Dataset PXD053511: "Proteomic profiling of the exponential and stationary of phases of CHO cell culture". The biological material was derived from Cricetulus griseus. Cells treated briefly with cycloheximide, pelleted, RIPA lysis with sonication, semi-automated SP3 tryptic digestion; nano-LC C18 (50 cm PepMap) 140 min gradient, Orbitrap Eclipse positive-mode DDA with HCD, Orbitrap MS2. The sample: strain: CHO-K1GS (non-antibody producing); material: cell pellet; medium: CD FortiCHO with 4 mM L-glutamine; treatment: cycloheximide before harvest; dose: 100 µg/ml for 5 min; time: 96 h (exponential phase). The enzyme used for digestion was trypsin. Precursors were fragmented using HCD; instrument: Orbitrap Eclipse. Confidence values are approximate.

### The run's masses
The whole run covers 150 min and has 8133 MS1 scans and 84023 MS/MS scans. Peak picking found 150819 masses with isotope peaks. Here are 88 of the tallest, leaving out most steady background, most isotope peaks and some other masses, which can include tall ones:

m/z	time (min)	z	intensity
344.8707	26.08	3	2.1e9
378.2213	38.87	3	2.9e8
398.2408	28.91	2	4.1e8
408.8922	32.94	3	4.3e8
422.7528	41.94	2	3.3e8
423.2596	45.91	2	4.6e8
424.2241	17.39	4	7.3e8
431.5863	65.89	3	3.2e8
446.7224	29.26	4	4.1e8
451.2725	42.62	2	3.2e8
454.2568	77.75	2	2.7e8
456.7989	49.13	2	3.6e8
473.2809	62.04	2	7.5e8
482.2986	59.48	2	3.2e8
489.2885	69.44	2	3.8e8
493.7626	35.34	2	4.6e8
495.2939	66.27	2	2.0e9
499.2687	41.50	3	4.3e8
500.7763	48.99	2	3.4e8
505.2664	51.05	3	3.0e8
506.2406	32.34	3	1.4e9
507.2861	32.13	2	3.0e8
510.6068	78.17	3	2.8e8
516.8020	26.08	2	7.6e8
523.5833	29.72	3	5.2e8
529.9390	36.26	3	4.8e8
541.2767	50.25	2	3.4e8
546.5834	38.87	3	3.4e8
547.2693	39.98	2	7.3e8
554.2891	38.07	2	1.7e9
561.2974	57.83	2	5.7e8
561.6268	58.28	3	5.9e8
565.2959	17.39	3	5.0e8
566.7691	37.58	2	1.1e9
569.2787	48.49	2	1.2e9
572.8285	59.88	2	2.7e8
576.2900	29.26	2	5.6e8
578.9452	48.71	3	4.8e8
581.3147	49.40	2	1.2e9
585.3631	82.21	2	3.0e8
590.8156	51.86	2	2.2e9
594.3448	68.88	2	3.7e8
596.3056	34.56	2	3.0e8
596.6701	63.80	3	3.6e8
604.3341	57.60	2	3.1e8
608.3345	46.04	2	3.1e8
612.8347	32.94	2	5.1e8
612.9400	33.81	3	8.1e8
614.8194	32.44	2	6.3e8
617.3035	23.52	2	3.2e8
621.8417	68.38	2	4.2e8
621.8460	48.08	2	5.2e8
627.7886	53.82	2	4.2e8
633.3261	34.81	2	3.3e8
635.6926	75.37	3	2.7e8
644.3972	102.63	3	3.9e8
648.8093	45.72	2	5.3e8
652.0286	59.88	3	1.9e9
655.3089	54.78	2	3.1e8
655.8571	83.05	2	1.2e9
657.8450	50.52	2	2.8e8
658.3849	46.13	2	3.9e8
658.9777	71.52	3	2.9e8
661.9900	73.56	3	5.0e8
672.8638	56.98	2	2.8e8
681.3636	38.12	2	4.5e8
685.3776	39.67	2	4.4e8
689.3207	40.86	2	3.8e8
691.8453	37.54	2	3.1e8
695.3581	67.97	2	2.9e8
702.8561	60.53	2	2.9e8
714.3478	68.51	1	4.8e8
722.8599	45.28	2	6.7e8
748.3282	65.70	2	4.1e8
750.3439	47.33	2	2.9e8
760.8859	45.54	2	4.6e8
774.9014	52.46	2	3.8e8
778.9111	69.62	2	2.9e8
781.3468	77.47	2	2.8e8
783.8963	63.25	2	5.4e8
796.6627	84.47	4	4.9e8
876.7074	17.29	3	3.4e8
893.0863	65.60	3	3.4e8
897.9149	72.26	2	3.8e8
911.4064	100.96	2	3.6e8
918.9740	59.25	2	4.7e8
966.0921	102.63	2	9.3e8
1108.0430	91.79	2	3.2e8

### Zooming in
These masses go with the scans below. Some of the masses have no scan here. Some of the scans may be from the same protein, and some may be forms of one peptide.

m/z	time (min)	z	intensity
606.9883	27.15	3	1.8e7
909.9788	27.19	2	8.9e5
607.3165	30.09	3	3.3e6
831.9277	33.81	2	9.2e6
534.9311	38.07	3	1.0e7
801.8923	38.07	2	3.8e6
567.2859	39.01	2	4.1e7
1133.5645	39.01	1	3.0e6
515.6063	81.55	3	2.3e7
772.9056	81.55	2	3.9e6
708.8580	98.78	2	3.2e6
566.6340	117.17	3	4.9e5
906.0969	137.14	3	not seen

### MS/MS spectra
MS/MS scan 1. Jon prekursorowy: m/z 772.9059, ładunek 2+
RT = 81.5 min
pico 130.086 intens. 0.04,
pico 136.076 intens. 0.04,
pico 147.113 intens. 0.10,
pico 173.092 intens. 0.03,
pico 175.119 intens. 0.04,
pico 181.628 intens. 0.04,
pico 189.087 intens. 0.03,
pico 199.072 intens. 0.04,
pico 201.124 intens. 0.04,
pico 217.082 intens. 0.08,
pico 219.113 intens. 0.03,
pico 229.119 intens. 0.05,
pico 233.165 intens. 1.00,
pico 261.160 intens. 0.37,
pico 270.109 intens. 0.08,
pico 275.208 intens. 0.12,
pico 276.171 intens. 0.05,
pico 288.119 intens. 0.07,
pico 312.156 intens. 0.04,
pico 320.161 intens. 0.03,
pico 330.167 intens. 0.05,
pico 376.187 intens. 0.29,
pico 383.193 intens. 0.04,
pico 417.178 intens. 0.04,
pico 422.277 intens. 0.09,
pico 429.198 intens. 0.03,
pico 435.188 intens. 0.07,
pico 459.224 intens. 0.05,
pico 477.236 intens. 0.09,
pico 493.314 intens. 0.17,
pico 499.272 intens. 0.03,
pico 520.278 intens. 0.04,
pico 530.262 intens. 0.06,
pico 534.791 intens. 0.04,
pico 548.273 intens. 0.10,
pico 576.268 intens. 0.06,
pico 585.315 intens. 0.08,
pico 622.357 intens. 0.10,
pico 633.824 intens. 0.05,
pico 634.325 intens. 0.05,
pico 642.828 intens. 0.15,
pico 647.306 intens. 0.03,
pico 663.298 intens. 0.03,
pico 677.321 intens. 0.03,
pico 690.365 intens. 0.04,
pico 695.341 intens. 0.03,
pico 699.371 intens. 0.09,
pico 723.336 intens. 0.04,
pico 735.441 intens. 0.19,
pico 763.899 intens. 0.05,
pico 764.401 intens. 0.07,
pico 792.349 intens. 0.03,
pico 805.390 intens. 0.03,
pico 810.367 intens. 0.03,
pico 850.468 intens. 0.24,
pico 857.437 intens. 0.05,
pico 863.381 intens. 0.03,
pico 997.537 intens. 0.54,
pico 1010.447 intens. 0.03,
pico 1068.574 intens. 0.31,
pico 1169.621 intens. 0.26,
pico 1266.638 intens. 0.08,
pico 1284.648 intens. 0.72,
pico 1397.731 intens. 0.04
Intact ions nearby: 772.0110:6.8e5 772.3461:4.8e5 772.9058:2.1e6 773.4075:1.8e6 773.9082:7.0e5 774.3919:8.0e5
Annotation:
* 130.086 = y1-NH3
* 147.113 = y1
* 173.092 = TA internal
* 189.087 = DT-CO internal
* 199.072 = DT-H2O internal
* 201.124 = LD-CO internal
* 217.082 = DT internal
* 219.113 = AF internal
* 229.119 = LD internal
* 233.165 = a2
* 261.160 = b2
* 270.109 = DTA-H2O internal
* 275.208 = y2
* 276.171 = FK internal
* 288.119 = DTA internal
* 312.156 = LDT-H2O internal
* 320.161 = TAF internal
* 330.167 = LDT internal
* 376.187 = b3
* 422.277 = y3
* 429.198 = DLEA internal
* 435.188 = DTAF internal
* 459.224 = b4-H2O
* 477.236 = b4
* 493.314 = y4
* 499.272 = y8^2
* 520.278 = a5
* 530.262 = b5-H2O
* 534.791 = y9^2
* 548.273 = b5
* 585.315 = y10^2
* 622.357 = y5
* 633.824 = y11-H2O^2
* 634.325 = y11-H2O^2 iso1
* 642.828 = y11^2
* 690.365 = y12-H2O^2
* 695.341 = b6
* 699.371 = y12^2
* 735.441 = y6
* 763.899 = parent-H2O^2
* 764.401 = parent-H2O^2 iso1
* 810.367 = b7
* 850.468 = y7
* 997.537 = y8
* 1068.574 = y9
* 1169.621 = y10
* 1266.638 = y11-H2O
* 1284.648 = y11
* 1397.731 = y12
Potential peptides: {"FLDTAFDLEAFKK": "99%"}
Source protein: 2-oxoglutarate dehydrogenase complex component E1 (H671_1g1694, A0A061IPE2)

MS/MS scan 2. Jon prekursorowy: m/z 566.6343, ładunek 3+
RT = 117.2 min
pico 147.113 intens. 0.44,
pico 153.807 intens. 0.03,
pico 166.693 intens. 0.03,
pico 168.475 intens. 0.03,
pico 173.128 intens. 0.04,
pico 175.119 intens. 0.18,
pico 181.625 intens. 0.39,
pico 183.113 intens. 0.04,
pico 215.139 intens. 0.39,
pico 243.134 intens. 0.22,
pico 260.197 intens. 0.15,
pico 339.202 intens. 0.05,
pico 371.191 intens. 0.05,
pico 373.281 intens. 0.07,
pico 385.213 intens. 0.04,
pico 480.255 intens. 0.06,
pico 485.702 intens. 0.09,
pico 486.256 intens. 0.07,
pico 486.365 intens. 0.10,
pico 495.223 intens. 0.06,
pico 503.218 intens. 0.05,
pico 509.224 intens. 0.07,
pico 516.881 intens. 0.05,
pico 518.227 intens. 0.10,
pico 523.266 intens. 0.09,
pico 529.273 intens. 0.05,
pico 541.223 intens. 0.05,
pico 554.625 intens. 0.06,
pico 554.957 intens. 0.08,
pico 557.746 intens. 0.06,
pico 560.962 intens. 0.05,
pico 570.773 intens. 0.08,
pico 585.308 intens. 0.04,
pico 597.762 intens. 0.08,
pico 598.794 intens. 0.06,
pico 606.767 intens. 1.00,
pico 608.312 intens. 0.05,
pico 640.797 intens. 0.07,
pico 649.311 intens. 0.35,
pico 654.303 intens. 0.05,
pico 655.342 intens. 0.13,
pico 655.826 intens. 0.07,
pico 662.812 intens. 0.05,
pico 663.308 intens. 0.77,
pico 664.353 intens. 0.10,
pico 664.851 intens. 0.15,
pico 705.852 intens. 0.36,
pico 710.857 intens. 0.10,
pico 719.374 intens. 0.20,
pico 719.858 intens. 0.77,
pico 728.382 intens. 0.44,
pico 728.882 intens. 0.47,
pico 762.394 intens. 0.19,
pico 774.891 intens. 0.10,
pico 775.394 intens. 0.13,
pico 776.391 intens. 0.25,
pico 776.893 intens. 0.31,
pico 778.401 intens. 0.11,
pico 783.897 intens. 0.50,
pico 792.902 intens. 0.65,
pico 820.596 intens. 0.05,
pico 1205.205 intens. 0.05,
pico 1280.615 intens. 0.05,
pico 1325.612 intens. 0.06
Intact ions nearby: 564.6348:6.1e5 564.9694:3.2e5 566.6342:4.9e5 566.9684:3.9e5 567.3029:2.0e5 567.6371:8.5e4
Annotation:
* 147.113 = y1
* 215.139 = a2
* 243.134 = b2
* 260.197 = y2
* 371.191 = b3
* 373.281 = y3
* 486.365 = y4
* 560.962 = parent-NH3^3
* 655.342 = y11-H2O^2
* 664.353 = y11^2
* 664.851 = y11^2 iso1
* 719.374 = y12-H2O^2
* 728.382 = y12^2
* 728.882 = y12^2 iso1
* 783.897 = y13-H2O^2
* 792.902 = y13^2
* 1325.612 = b11
Potential peptides: {"IEQLSPFPFDLLLK and a calcium ion in place of two protons (+37.947 Da), position not fixed by the fragments": "90%"}
Source protein: 2-oxoglutarate dehydrogenase complex component E1 (H671_1g1694, A0A061IPE2)

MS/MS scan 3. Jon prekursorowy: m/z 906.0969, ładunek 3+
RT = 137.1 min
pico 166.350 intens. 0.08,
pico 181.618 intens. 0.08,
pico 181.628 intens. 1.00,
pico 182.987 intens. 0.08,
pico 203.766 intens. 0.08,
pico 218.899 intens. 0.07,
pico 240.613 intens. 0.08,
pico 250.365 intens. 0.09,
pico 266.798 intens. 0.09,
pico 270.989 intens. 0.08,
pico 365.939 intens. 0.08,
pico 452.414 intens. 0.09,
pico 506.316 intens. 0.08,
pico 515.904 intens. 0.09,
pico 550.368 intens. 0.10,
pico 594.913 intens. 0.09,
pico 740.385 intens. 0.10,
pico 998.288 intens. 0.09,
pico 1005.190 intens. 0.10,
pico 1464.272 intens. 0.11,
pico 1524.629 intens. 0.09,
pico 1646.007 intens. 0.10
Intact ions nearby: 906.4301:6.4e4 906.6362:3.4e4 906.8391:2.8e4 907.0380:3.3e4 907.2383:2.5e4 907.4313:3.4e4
Annotation: no assignments
Potential peptides: no peptide assigned

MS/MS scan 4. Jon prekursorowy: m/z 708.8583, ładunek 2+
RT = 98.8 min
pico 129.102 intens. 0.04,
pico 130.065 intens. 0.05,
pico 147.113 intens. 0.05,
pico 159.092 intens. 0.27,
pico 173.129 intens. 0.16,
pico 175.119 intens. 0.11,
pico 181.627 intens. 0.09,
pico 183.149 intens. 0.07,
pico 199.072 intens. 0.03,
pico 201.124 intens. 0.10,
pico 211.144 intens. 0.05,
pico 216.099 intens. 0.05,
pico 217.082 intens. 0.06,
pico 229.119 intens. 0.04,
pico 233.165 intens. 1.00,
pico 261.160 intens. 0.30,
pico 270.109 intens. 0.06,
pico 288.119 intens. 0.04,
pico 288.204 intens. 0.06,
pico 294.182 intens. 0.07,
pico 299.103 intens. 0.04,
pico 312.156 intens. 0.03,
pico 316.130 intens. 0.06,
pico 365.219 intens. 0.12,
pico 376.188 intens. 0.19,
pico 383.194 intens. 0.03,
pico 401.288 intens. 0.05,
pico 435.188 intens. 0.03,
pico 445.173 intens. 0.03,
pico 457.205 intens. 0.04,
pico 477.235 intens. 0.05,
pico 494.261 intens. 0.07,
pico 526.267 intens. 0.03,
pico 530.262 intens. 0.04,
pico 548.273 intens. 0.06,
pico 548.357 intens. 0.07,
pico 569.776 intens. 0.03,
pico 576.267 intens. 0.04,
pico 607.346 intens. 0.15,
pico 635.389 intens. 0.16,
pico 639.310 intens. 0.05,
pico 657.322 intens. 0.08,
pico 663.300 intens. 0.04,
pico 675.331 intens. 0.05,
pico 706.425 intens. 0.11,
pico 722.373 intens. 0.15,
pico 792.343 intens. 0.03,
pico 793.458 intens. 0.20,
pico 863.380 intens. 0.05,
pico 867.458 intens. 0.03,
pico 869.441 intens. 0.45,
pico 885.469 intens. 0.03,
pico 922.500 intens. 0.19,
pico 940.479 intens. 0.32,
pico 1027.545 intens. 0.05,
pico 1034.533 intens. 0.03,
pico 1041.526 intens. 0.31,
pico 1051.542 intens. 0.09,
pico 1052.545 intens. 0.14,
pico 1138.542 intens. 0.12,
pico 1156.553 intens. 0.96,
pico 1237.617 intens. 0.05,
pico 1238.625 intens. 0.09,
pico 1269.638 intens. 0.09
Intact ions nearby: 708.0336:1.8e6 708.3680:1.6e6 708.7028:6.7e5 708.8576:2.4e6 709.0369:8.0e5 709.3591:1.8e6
Compared with scan 1, this peptide measures about 128.10 Da lighter. Shared peaks include that scan's b2, b3, b4, b5 and y1. Moved by the same mass: that scan's y3 to 294.182 (y2 here), y4 to 365.219 (y3 here), y5 to 494.261 (y4 here), y6 to 607.346 (y5 here), y7 to 722.373 (y6 here).
Annotation:
* 129.102 = y1-H2O
* 147.113 = y1
* 199.072 = DT-H2O internal
* 217.082 = DT internal
* 229.119 = LD internal
* 233.165 = a2
* 261.160 = b2
* 270.109 = DTA-H2O internal
* 288.119 = DTA internal
* 294.182 = y2
* 365.219 = y3
* 376.188 = b3
* 435.188 = DTAF internal
* 477.235 = b4
* 494.261 = y4
* 530.262 = b5-H2O
* 548.273 = b5
* 569.776 = y10-H2O^2
* 607.346 = y5
* 722.373 = y6
* 869.441 = y7
* 940.479 = y8
* 1041.526 = y9
* 1138.542 = y10-H2O
* 1156.553 = y10
* 1269.638 = y11
Potential peptides: {"FLDTAFDLEAFK": "99%"}
Source protein: 2-oxoglutarate dehydrogenase complex component E1 (H671_1g1694, A0A061IPE2)
Likely co-fragmented peptide: TVSQTSAPIWEESASFLIR (3+, m/z 708.03): y1 175.119, b2 201.124, y2 288.204, y3 401.288, y4 548.357, y5 635.389, b7 675.331, y6 706.425, y7 793.458, b9 885.469, y8 922.500, y9 1051.542, y10 1237.617

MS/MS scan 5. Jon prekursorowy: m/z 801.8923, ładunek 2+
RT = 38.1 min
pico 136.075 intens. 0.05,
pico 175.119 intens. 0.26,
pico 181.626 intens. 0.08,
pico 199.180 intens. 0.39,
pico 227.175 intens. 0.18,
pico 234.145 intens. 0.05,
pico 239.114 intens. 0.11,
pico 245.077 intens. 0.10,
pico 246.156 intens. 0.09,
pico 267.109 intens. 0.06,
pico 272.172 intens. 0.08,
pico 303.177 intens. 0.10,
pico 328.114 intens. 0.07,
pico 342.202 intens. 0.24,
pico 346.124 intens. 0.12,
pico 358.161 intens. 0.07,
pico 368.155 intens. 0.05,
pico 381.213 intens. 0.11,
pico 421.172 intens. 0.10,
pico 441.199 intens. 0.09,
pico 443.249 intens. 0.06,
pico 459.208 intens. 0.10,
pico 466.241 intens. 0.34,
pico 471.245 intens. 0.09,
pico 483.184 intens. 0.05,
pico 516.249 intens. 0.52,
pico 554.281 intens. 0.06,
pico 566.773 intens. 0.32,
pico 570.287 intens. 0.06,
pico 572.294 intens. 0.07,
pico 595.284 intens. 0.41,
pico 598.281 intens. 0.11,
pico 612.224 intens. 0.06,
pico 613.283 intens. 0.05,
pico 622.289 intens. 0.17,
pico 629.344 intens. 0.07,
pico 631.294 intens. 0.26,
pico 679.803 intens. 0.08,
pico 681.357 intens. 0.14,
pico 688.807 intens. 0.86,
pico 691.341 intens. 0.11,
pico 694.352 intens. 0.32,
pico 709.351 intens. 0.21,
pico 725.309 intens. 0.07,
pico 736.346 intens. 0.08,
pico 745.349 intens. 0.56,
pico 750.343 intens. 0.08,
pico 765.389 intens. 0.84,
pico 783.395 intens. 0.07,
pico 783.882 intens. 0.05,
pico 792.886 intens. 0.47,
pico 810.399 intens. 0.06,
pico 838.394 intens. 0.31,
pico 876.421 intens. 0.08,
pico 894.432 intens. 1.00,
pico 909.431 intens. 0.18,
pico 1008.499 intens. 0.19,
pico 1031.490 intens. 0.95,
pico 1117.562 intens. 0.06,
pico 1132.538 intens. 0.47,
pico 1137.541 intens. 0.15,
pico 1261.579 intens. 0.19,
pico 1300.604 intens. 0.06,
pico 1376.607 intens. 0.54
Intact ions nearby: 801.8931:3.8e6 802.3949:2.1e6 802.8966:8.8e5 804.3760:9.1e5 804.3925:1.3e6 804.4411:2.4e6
Annotation:
* 136.075 = imm(Y)
* 175.119 = y1
* 199.180 = a2
* 227.175 = b2
* 239.114 = TH internal
* 245.077 = DE internal
* 267.109 = HE internal
* 303.177 = y2
* 328.114 = DET-H2O internal
* 342.202 = b3
* 346.124 = DET internal
* 358.161 = LDE internal
* 368.155 = ETH internal
* 421.172 = EYQ internal
* 443.249 = a4
* 459.208 = LDET internal
* 466.241 = y3
* 471.245 = b4
* 483.184 = DETH internal
* 516.249 = y8^2
* 554.281 = b5-H2O
* 566.773 = y9^2
* 572.294 = b5
* 595.284 = y4
* 622.289 = y10-H2O^2
* 631.294 = y10^2
* 679.803 = y11-H2O^2
* 681.357 = a6
* 688.807 = y11^2
* 691.341 = b6-H2O
* 694.352 = y5
* 709.351 = b6
* 736.346 = y12-H2O^2
* 745.349 = y12^2
* 765.389 = y6
* 792.886 = parent-H2O^2
* 810.399 = a7
* 838.394 = b7
* 876.421 = y7-H2O
* 894.432 = y7
* 909.431 = b8
* 1008.499 = b9
* 1031.490 = y8
* 1132.538 = y9
* 1137.541 = b10
* 1261.579 = y10
* 1300.604 = b11
* 1376.607 = y11
Potential peptides: {"ILDETHEAVEYQR": "99%"}
Source protein: Charged multivesicular body protein 6 isoform X2 (Chmp6, A0A8C2N1A5)

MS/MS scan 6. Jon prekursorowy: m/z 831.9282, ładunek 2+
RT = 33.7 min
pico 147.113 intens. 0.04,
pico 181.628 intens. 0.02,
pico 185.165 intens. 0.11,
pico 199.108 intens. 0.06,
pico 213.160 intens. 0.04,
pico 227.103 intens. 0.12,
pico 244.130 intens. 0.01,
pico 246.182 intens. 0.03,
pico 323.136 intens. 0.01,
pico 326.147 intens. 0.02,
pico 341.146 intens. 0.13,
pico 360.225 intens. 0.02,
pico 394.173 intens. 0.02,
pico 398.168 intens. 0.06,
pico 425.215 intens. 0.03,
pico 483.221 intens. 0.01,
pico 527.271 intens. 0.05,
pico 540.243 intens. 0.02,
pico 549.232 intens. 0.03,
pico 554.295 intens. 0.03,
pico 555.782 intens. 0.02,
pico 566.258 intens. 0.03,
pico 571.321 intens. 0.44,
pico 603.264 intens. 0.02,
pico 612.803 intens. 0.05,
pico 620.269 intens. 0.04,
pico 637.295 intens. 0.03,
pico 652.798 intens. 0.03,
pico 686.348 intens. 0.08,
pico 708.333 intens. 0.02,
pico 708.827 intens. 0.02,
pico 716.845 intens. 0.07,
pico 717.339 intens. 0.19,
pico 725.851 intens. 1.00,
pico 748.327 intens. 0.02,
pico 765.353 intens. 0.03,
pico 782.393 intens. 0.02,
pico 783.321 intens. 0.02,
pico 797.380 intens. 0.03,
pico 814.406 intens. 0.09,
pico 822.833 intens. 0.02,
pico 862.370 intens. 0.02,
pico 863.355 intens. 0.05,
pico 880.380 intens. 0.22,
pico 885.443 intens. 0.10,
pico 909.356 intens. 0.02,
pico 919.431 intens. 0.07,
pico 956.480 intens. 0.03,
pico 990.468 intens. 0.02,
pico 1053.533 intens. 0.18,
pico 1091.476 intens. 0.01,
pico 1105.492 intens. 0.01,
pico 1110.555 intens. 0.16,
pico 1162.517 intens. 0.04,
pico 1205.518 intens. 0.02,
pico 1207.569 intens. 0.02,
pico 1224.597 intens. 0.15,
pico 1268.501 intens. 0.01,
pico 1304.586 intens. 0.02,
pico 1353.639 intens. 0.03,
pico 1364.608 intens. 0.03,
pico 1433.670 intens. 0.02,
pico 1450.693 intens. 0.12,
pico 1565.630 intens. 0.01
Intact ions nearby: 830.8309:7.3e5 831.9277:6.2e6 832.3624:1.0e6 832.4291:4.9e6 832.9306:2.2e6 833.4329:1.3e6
Annotation:
* 147.113 = y1
* 185.165 = a2
* 199.108 = PE-CO internal
* 213.160 = b2
* 227.103 = PE internal
* 246.182 = y2
* 323.136 = PEN-H2O internal
* 326.147 = PNN internal
* 341.146 = PEN internal
* 360.225 = y3
* 398.168 = PENG internal
* 425.215 = PNNV internal
* 483.221 = PAAQD internal
* 527.271 = y10^2
* 554.295 = y5-NH3
* 555.782 = y11^2
* 566.258 = PENGPA internal
* 571.321 = y5
* 612.803 = y12^2
* 686.348 = y6
* 716.845 = y14-H2O^2
* 717.339 = y14-NH3^2
* 725.851 = y14^2
* 782.393 = y15^2
* 797.380 = y7-NH3
* 814.406 = y7
* 885.443 = y8
* 956.480 = y9
* 1053.533 = y10
* 1110.555 = y11
* 1207.569 = y12-NH3
* 1224.597 = y12
* 1353.639 = y13
* 1433.670 = y14-NH3
* 1450.693 = y14
Potential peptides: {"VIPENGPAAQDPNNVK": "99%"}
Source protein: 2-oxoglutarate dehydrogenase complex component E1 (H671_1g1694, A0A061IPE2)

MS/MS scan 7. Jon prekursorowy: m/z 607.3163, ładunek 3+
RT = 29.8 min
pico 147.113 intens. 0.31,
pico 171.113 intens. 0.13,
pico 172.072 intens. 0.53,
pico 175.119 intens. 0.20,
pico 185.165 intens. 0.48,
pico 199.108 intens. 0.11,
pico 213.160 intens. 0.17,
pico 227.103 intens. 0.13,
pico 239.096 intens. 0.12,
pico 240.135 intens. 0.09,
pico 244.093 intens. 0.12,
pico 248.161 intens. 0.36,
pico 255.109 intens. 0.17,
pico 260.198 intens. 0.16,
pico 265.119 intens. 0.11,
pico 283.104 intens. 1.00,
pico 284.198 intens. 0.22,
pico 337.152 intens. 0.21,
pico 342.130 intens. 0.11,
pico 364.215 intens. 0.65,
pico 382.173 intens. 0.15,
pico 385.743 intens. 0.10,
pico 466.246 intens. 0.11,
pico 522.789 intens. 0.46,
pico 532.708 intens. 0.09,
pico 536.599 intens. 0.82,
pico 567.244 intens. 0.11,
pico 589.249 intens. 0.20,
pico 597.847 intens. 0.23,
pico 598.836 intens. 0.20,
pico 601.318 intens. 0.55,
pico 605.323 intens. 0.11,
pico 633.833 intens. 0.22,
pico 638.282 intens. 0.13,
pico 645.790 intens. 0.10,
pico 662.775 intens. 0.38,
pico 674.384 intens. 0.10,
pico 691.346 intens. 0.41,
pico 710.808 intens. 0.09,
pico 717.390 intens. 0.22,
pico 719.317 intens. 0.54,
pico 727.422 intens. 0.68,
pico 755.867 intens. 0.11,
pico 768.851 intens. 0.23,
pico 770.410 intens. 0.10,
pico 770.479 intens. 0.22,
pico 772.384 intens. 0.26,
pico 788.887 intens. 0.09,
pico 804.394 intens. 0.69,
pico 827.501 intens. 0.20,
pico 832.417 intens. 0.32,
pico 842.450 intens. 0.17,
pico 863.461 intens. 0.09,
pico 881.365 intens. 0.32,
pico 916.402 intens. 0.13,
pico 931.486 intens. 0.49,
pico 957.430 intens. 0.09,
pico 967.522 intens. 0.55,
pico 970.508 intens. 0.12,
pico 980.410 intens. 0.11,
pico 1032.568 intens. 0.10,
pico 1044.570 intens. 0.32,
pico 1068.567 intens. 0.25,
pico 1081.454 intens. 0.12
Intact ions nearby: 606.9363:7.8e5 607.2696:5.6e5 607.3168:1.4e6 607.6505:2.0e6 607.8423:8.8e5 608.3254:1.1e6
Against scan 6, this peptide measures about 157.09 Da heavier. Shared peaks include scan 6's b2. Moved by the same mass, divided by the ion's charge: that scan's y12^2 to 691.346 (y13^2 here), y14^2 to 804.394 (y15^2 here).
Annotation:
* 175.119 = y1
* 185.165 = a2
* 213.160 = b2
* 240.135 = PAA internal
* 342.130 = PEN(deam) internal
* 364.215 = y6^2
* 536.599 = y15^3
* 567.244 = PEN(deam)GPA internal
* 601.318 = parent-H2O^3
* 605.323 = y11^2
* 633.833 = y12^2
* 691.346 = y13^2
* 727.422 = y6
* 755.867 = y14^2
* 804.394 = y15^2
* 832.417 = b9-H2O
* 842.450 = y7
* 970.508 = y8
Potential peptides: {"VIPEN(deam)GPAAQDPNNVKR": "99%"}
Source protein: 2-oxoglutarate dehydrogenase complex component E1 (H671_1g1694, A0A061IPE2)

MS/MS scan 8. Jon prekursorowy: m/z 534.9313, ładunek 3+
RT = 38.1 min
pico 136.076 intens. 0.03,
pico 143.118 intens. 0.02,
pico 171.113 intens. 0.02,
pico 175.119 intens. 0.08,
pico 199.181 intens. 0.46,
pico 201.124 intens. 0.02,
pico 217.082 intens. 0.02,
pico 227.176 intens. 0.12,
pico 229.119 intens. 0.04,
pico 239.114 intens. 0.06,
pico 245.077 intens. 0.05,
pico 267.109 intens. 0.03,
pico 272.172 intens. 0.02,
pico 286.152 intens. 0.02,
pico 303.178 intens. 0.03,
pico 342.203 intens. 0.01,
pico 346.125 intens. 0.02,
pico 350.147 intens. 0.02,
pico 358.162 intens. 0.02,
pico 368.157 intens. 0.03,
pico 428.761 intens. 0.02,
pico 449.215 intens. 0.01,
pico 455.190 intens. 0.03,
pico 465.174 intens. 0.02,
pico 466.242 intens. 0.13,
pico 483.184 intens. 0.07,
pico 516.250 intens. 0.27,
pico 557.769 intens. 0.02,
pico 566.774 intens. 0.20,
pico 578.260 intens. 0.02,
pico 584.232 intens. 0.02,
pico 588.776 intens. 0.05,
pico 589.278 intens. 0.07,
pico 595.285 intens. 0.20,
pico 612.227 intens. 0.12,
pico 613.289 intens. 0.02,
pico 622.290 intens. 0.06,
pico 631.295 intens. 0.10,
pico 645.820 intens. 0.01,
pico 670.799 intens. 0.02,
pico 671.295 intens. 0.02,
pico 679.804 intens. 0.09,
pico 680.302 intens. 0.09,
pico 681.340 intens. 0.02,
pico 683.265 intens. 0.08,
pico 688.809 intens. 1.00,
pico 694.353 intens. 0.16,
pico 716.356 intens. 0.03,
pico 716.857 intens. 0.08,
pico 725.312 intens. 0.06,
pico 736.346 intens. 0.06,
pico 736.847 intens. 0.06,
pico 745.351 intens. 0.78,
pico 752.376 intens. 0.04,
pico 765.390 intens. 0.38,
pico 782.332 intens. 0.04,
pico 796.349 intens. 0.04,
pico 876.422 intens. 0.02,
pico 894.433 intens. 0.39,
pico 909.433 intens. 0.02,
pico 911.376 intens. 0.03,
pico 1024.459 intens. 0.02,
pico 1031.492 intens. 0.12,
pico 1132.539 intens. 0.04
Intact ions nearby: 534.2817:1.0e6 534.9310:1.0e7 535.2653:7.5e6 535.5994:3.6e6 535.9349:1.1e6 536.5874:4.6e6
Same neutral mass as scan 5, in a different charge state and at about the same time. The peaks in common include that scan's y7, y8, y8^2, y9, y9^2, y10^2, y11^2 and y12^2.
Annotation:
* 136.076 = imm(Y)
* 143.118 = AV-CO internal
* 171.113 = AV internal
* 175.119 = y1
* 199.181 = a2
* 201.124 = LD-CO internal
* 217.082 = DE-CO internal
* 227.176 = b2
* 229.119 = LD internal
* 239.114 = TH internal
* 245.077 = DE internal
* 267.109 = HE internal
* 286.152 = y2-NH3
* 303.178 = y2
* 342.203 = b3
* 346.125 = DET internal
* 350.147 = ETH-H2O internal
* 358.162 = LDE internal
* 368.157 = ETH internal
* 449.215 = y3-NH3
* 466.242 = y3
* 483.184 = DETH internal
* 516.250 = y8^2
* 557.769 = y9-H2O^2
* 566.774 = y9^2
* 578.260 = y4-NH3
* 595.285 = y4
* 622.290 = y10-H2O^2
* 631.295 = y10^2
* 679.804 = y11-H2O^2
* 680.302 = y11-NH3^2
* 688.809 = y11^2
* 694.353 = y5
* 736.346 = y12-H2O^2
* 736.847 = y12-H2O^2 iso1
* 745.351 = y12^2
* 765.390 = y6
* 876.422 = y7-H2O
* 894.433 = y7
* 909.433 = b8
* 1031.492 = y8
* 1132.539 = y9
Potential peptides: {"ILDETHEAVEYQR": "99%"}
Source protein: Charged multivesicular body protein 6 isoform X2 (Chmp6, A0A8C2N1A5)

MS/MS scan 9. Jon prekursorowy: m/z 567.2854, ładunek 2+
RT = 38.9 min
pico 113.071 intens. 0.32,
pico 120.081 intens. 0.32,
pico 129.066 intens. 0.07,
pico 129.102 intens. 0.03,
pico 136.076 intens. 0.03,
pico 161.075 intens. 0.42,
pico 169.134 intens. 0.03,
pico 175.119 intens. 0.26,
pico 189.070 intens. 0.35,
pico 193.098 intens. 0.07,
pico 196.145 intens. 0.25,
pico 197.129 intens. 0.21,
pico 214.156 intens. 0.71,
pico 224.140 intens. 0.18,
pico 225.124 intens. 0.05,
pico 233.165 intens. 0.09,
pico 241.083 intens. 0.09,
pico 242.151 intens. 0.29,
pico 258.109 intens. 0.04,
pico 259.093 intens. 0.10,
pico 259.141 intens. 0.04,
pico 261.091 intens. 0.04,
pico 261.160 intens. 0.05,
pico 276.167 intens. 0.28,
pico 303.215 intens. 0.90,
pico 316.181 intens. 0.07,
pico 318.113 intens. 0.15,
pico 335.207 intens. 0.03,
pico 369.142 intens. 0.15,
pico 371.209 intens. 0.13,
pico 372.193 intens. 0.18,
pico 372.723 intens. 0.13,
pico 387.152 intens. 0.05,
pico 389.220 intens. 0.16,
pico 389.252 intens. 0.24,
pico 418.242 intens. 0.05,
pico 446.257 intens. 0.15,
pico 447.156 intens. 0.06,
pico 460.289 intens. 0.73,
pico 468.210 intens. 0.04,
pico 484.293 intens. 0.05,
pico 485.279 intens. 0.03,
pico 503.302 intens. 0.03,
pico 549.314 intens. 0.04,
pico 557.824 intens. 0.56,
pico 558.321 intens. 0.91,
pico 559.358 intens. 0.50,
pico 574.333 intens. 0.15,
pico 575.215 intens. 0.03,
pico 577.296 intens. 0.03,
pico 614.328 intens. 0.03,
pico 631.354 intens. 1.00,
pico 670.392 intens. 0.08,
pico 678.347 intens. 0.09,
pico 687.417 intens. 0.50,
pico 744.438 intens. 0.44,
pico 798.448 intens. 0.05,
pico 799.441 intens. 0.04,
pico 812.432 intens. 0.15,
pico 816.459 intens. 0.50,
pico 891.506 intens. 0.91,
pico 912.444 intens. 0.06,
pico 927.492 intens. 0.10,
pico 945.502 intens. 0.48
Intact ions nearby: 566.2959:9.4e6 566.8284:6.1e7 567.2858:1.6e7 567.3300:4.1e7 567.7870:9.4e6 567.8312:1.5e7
Annotation:
* 161.075 = a2
* 175.119 = y1
* 189.070 = b2
* 259.141 = y2-NH3
* 276.167 = y2
* 318.113 = b3
* 335.207 = y6-H2O^2
* 369.142 = EEQ-H2O internal
* 387.152 = EEQ internal
* 389.252 = y3
* 447.156 = b4
* 460.289 = y4
* 559.358 = y5
* 575.215 = b5
* 670.392 = y6-NH3
* 687.417 = y6
* 798.448 = y7-H2O
* 799.441 = y7-NH3
* 816.459 = y7
* 927.492 = y8-H2O
* 945.502 = y8
Potential peptides: {"GMEEQVAITR": "99%"}
Source protein: 2-oxoglutarate dehydrogenase complex component E1 (H671_1g1694, A0A061IPE2)
Likely co-fragmented peptide: QIFLGGVDKR (2+, m/z 566.83): b2 242.151, y2 303.215, b3 389.220, y3 418.242, y5 574.333, y6 631.354, y7 744.438, y8 891.506

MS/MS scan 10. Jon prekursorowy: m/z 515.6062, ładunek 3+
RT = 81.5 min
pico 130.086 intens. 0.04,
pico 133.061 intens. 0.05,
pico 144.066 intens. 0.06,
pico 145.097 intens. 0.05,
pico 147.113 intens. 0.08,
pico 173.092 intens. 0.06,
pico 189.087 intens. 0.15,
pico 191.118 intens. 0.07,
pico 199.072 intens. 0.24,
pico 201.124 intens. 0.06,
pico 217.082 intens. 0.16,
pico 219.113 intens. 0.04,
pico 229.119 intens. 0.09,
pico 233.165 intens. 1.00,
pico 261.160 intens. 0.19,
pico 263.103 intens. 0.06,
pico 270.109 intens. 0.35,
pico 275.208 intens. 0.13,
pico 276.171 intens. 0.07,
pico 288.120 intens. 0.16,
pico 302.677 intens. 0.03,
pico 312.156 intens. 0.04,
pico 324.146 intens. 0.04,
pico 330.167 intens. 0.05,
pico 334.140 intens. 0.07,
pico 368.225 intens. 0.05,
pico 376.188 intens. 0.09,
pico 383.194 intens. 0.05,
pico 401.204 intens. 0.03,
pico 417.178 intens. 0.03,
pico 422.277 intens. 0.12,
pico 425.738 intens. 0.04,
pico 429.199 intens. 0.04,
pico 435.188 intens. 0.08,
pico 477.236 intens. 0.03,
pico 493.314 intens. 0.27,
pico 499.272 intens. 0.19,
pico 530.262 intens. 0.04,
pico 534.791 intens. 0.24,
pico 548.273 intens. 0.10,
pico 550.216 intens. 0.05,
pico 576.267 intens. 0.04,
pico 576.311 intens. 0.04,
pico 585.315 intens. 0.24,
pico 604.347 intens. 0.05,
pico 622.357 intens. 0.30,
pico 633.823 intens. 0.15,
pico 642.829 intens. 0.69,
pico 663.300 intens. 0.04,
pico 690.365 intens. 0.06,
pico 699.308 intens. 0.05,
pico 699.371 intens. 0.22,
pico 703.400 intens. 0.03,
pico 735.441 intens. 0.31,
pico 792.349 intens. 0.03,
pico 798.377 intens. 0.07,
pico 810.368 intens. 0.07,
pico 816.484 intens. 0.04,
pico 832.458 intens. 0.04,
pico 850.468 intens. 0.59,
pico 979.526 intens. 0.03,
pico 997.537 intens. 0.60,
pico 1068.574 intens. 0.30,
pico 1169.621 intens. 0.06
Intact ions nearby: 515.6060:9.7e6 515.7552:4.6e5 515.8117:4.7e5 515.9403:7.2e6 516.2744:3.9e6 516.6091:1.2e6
The same neutral mass as scan 1, at another charge and at about the same time. The peaks in common include that scan's y8, y8^2, y9, y9^2, y10, y10^2, y11^2 and y12^2.
Annotation:
* 130.086 = y1-NH3
* 145.097 = TA-CO internal
* 147.113 = y1
* 173.092 = TA internal
* 189.087 = DT-CO internal
* 191.118 = AF-CO internal
* 199.072 = DT-H2O internal
* 201.124 = LD-CO internal
* 217.082 = DT internal
* 219.113 = AF internal
* 229.119 = LD internal
* 233.165 = a2
* 261.160 = b2
* 263.103 = FD internal
* 270.109 = DTA-H2O internal
* 275.208 = y2
* 276.171 = FK internal
* 288.120 = DTA internal
* 302.677 = y5-H2O^2
* 312.156 = LDT-H2O internal
* 330.167 = LDT internal
* 334.140 = AFD internal
* 368.225 = y6^2
* 376.188 = b3
* 401.204 = LDTA internal
* 422.277 = y3
* 425.738 = y7^2
* 429.199 = DLEA internal
* 435.188 = DTAF internal
* 477.236 = b4
* 493.314 = y4
* 499.272 = y8^2
* 530.262 = b5-H2O
* 534.791 = y9^2
* 548.273 = b5
* 576.311 = y10-H2O^2
* 585.315 = y10^2
* 604.347 = y5-H2O
* 622.357 = y5
* 633.823 = y11-H2O^2
* 642.829 = y11^2
* 690.365 = y12-H2O^2
* 699.371 = y12^2
* 735.441 = y6
* 810.368 = b7
* 832.458 = y7-H2O
* 850.468 = y7
* 979.526 = y8-H2O
* 997.537 = y8
* 1068.574 = y9
* 1169.621 = y10
Potential peptides: {"FLDTAFDLEAFKK": "99%"}
Source protein: 2-oxoglutarate dehydrogenase complex component E1 (H671_1g1694, A0A061IPE2)

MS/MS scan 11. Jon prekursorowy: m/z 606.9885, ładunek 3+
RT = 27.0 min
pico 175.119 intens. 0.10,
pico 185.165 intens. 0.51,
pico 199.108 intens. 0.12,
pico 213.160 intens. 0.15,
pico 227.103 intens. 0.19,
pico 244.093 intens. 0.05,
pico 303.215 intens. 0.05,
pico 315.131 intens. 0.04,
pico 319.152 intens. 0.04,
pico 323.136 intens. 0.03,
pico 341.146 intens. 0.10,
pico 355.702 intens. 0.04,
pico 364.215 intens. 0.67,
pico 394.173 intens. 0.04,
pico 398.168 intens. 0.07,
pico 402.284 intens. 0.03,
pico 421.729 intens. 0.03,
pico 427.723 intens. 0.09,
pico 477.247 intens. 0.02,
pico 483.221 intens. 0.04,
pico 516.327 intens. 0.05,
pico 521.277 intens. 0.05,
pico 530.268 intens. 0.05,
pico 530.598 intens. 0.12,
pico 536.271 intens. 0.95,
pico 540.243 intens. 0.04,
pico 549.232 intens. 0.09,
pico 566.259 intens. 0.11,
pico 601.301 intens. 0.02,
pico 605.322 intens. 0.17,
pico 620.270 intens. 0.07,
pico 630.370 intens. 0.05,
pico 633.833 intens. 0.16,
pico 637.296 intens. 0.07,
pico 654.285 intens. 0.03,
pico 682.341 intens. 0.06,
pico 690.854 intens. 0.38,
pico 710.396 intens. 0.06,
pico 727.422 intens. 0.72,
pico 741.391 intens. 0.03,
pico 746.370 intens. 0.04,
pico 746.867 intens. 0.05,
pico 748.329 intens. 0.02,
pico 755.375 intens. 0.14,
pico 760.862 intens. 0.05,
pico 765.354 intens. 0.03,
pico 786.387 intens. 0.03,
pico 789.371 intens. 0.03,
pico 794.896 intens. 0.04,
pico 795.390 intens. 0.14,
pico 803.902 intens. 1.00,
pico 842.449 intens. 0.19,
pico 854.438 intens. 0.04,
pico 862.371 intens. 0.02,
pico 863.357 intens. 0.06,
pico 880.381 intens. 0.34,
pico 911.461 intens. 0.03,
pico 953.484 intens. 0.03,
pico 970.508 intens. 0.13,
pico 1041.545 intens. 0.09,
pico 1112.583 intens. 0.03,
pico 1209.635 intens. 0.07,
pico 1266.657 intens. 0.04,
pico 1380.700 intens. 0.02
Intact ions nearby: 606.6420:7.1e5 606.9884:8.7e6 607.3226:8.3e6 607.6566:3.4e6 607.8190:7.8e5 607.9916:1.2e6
Against scan 7, the neutral mass is about 0.98 Da lighter. Recurring here: that scan's b2, y1, y6, y6^2, y7, y8, y11^2 and y12^2. Moved by the same mass, divided by the ion's charge: scan 7's y13^2 to 690.854, y14^2 to 755.375, y15^2 to 803.902.
Annotation:
* 175.119 = y1
* 185.165 = a2
* 199.108 = PE-CO internal
* 213.160 = b2
* 227.103 = PE internal
* 244.093 = EN internal
* 303.215 = y2
* 315.131 = AQD internal
* 323.136 = PEN-H2O internal
* 341.146 = PEN internal
* 355.702 = y6-NH3^2
* 364.215 = y6^2
* 398.168 = PENG internal
* 402.284 = y3
* 421.729 = y7^2
* 477.247 = y8-NH3^2
* 483.221 = PAAQD internal
* 516.327 = y4
* 521.277 = y9^2
* 536.271 = b5-NH3
* 566.259 = PENGPA internal
* 605.322 = y11^2
* 630.370 = y5
* 633.833 = y12^2
* 682.341 = y13-NH3^2
* 690.854 = y13^2
* 710.396 = y6-NH3
* 727.422 = y6
* 746.370 = y14-H2O^2
* 746.867 = y14-NH3^2
* 755.375 = y14^2
* 794.896 = y15-H2O^2
* 795.390 = y15-NH3^2
* 803.902 = y15^2
* 842.449 = y7
* 953.484 = y8-NH3
* 970.508 = y8
* 1041.545 = y9
* 1112.583 = y10
* 1209.635 = y11
* 1266.657 = y12
* 1380.700 = y13
Potential peptides: {"VIPENGPAAQDPNNVKR": "99%"}
Source protein: 2-oxoglutarate dehydrogenase complex component E1 (H671_1g1694, A0A061IPE2)

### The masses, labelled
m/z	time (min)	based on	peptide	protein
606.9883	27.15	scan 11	VIPENGPAAQDPNNVKR	2-oxoglutarate dehydrogenase complex component E1 (A0A061IPE2)
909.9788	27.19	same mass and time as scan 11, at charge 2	VIPENGPAAQDPNNVKR	2-oxoglutarate dehydrogenase complex component E1 (A0A061IPE2)
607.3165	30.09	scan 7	VIPEN(deam)GPAAQDPNNVKR	2-oxoglutarate dehydrogenase complex component E1 (A0A061IPE2)
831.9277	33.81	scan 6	VIPENGPAAQDPNNVK	2-oxoglutarate dehydrogenase complex component E1 (A0A061IPE2)
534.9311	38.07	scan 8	ILDETHEAVEYQR	Chmp6
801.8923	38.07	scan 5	ILDETHEAVEYQR	Chmp6
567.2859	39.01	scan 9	GMEEQVAITR	2-oxoglutarate dehydrogenase complex component E1 (A0A061IPE2)
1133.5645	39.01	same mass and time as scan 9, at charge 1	GMEEQVAITR	2-oxoglutarate dehydrogenase complex component E1 (A0A061IPE2)
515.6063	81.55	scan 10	FLDTAFDLEAFKK	2-oxoglutarate dehydrogenase complex component E1 (A0A061IPE2)
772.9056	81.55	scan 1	FLDTAFDLEAFKK	2-oxoglutarate dehydrogenase complex component E1 (A0A061IPE2)
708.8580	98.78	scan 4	FLDTAFDLEAFK	2-oxoglutarate dehydrogenase complex component E1 (A0A061IPE2)
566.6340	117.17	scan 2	IEQLSPFPFDLLLK + a calcium ion in place of two protons (+37.947 Da) (site open)	2-oxoglutarate dehydrogenase complex component E1 (A0A061IPE2)
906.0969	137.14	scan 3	unassigned	-

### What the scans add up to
- Scans 1, 2, 4, 6, 7, 9, 10 and 11: 6 peptides of 2-oxoglutarate dehydrogenase complex component E1 (H671_1g1694, A0A061IPE2). These scans cover residues 913-929, 949-972 and 1038-1050 of its 1052 residues.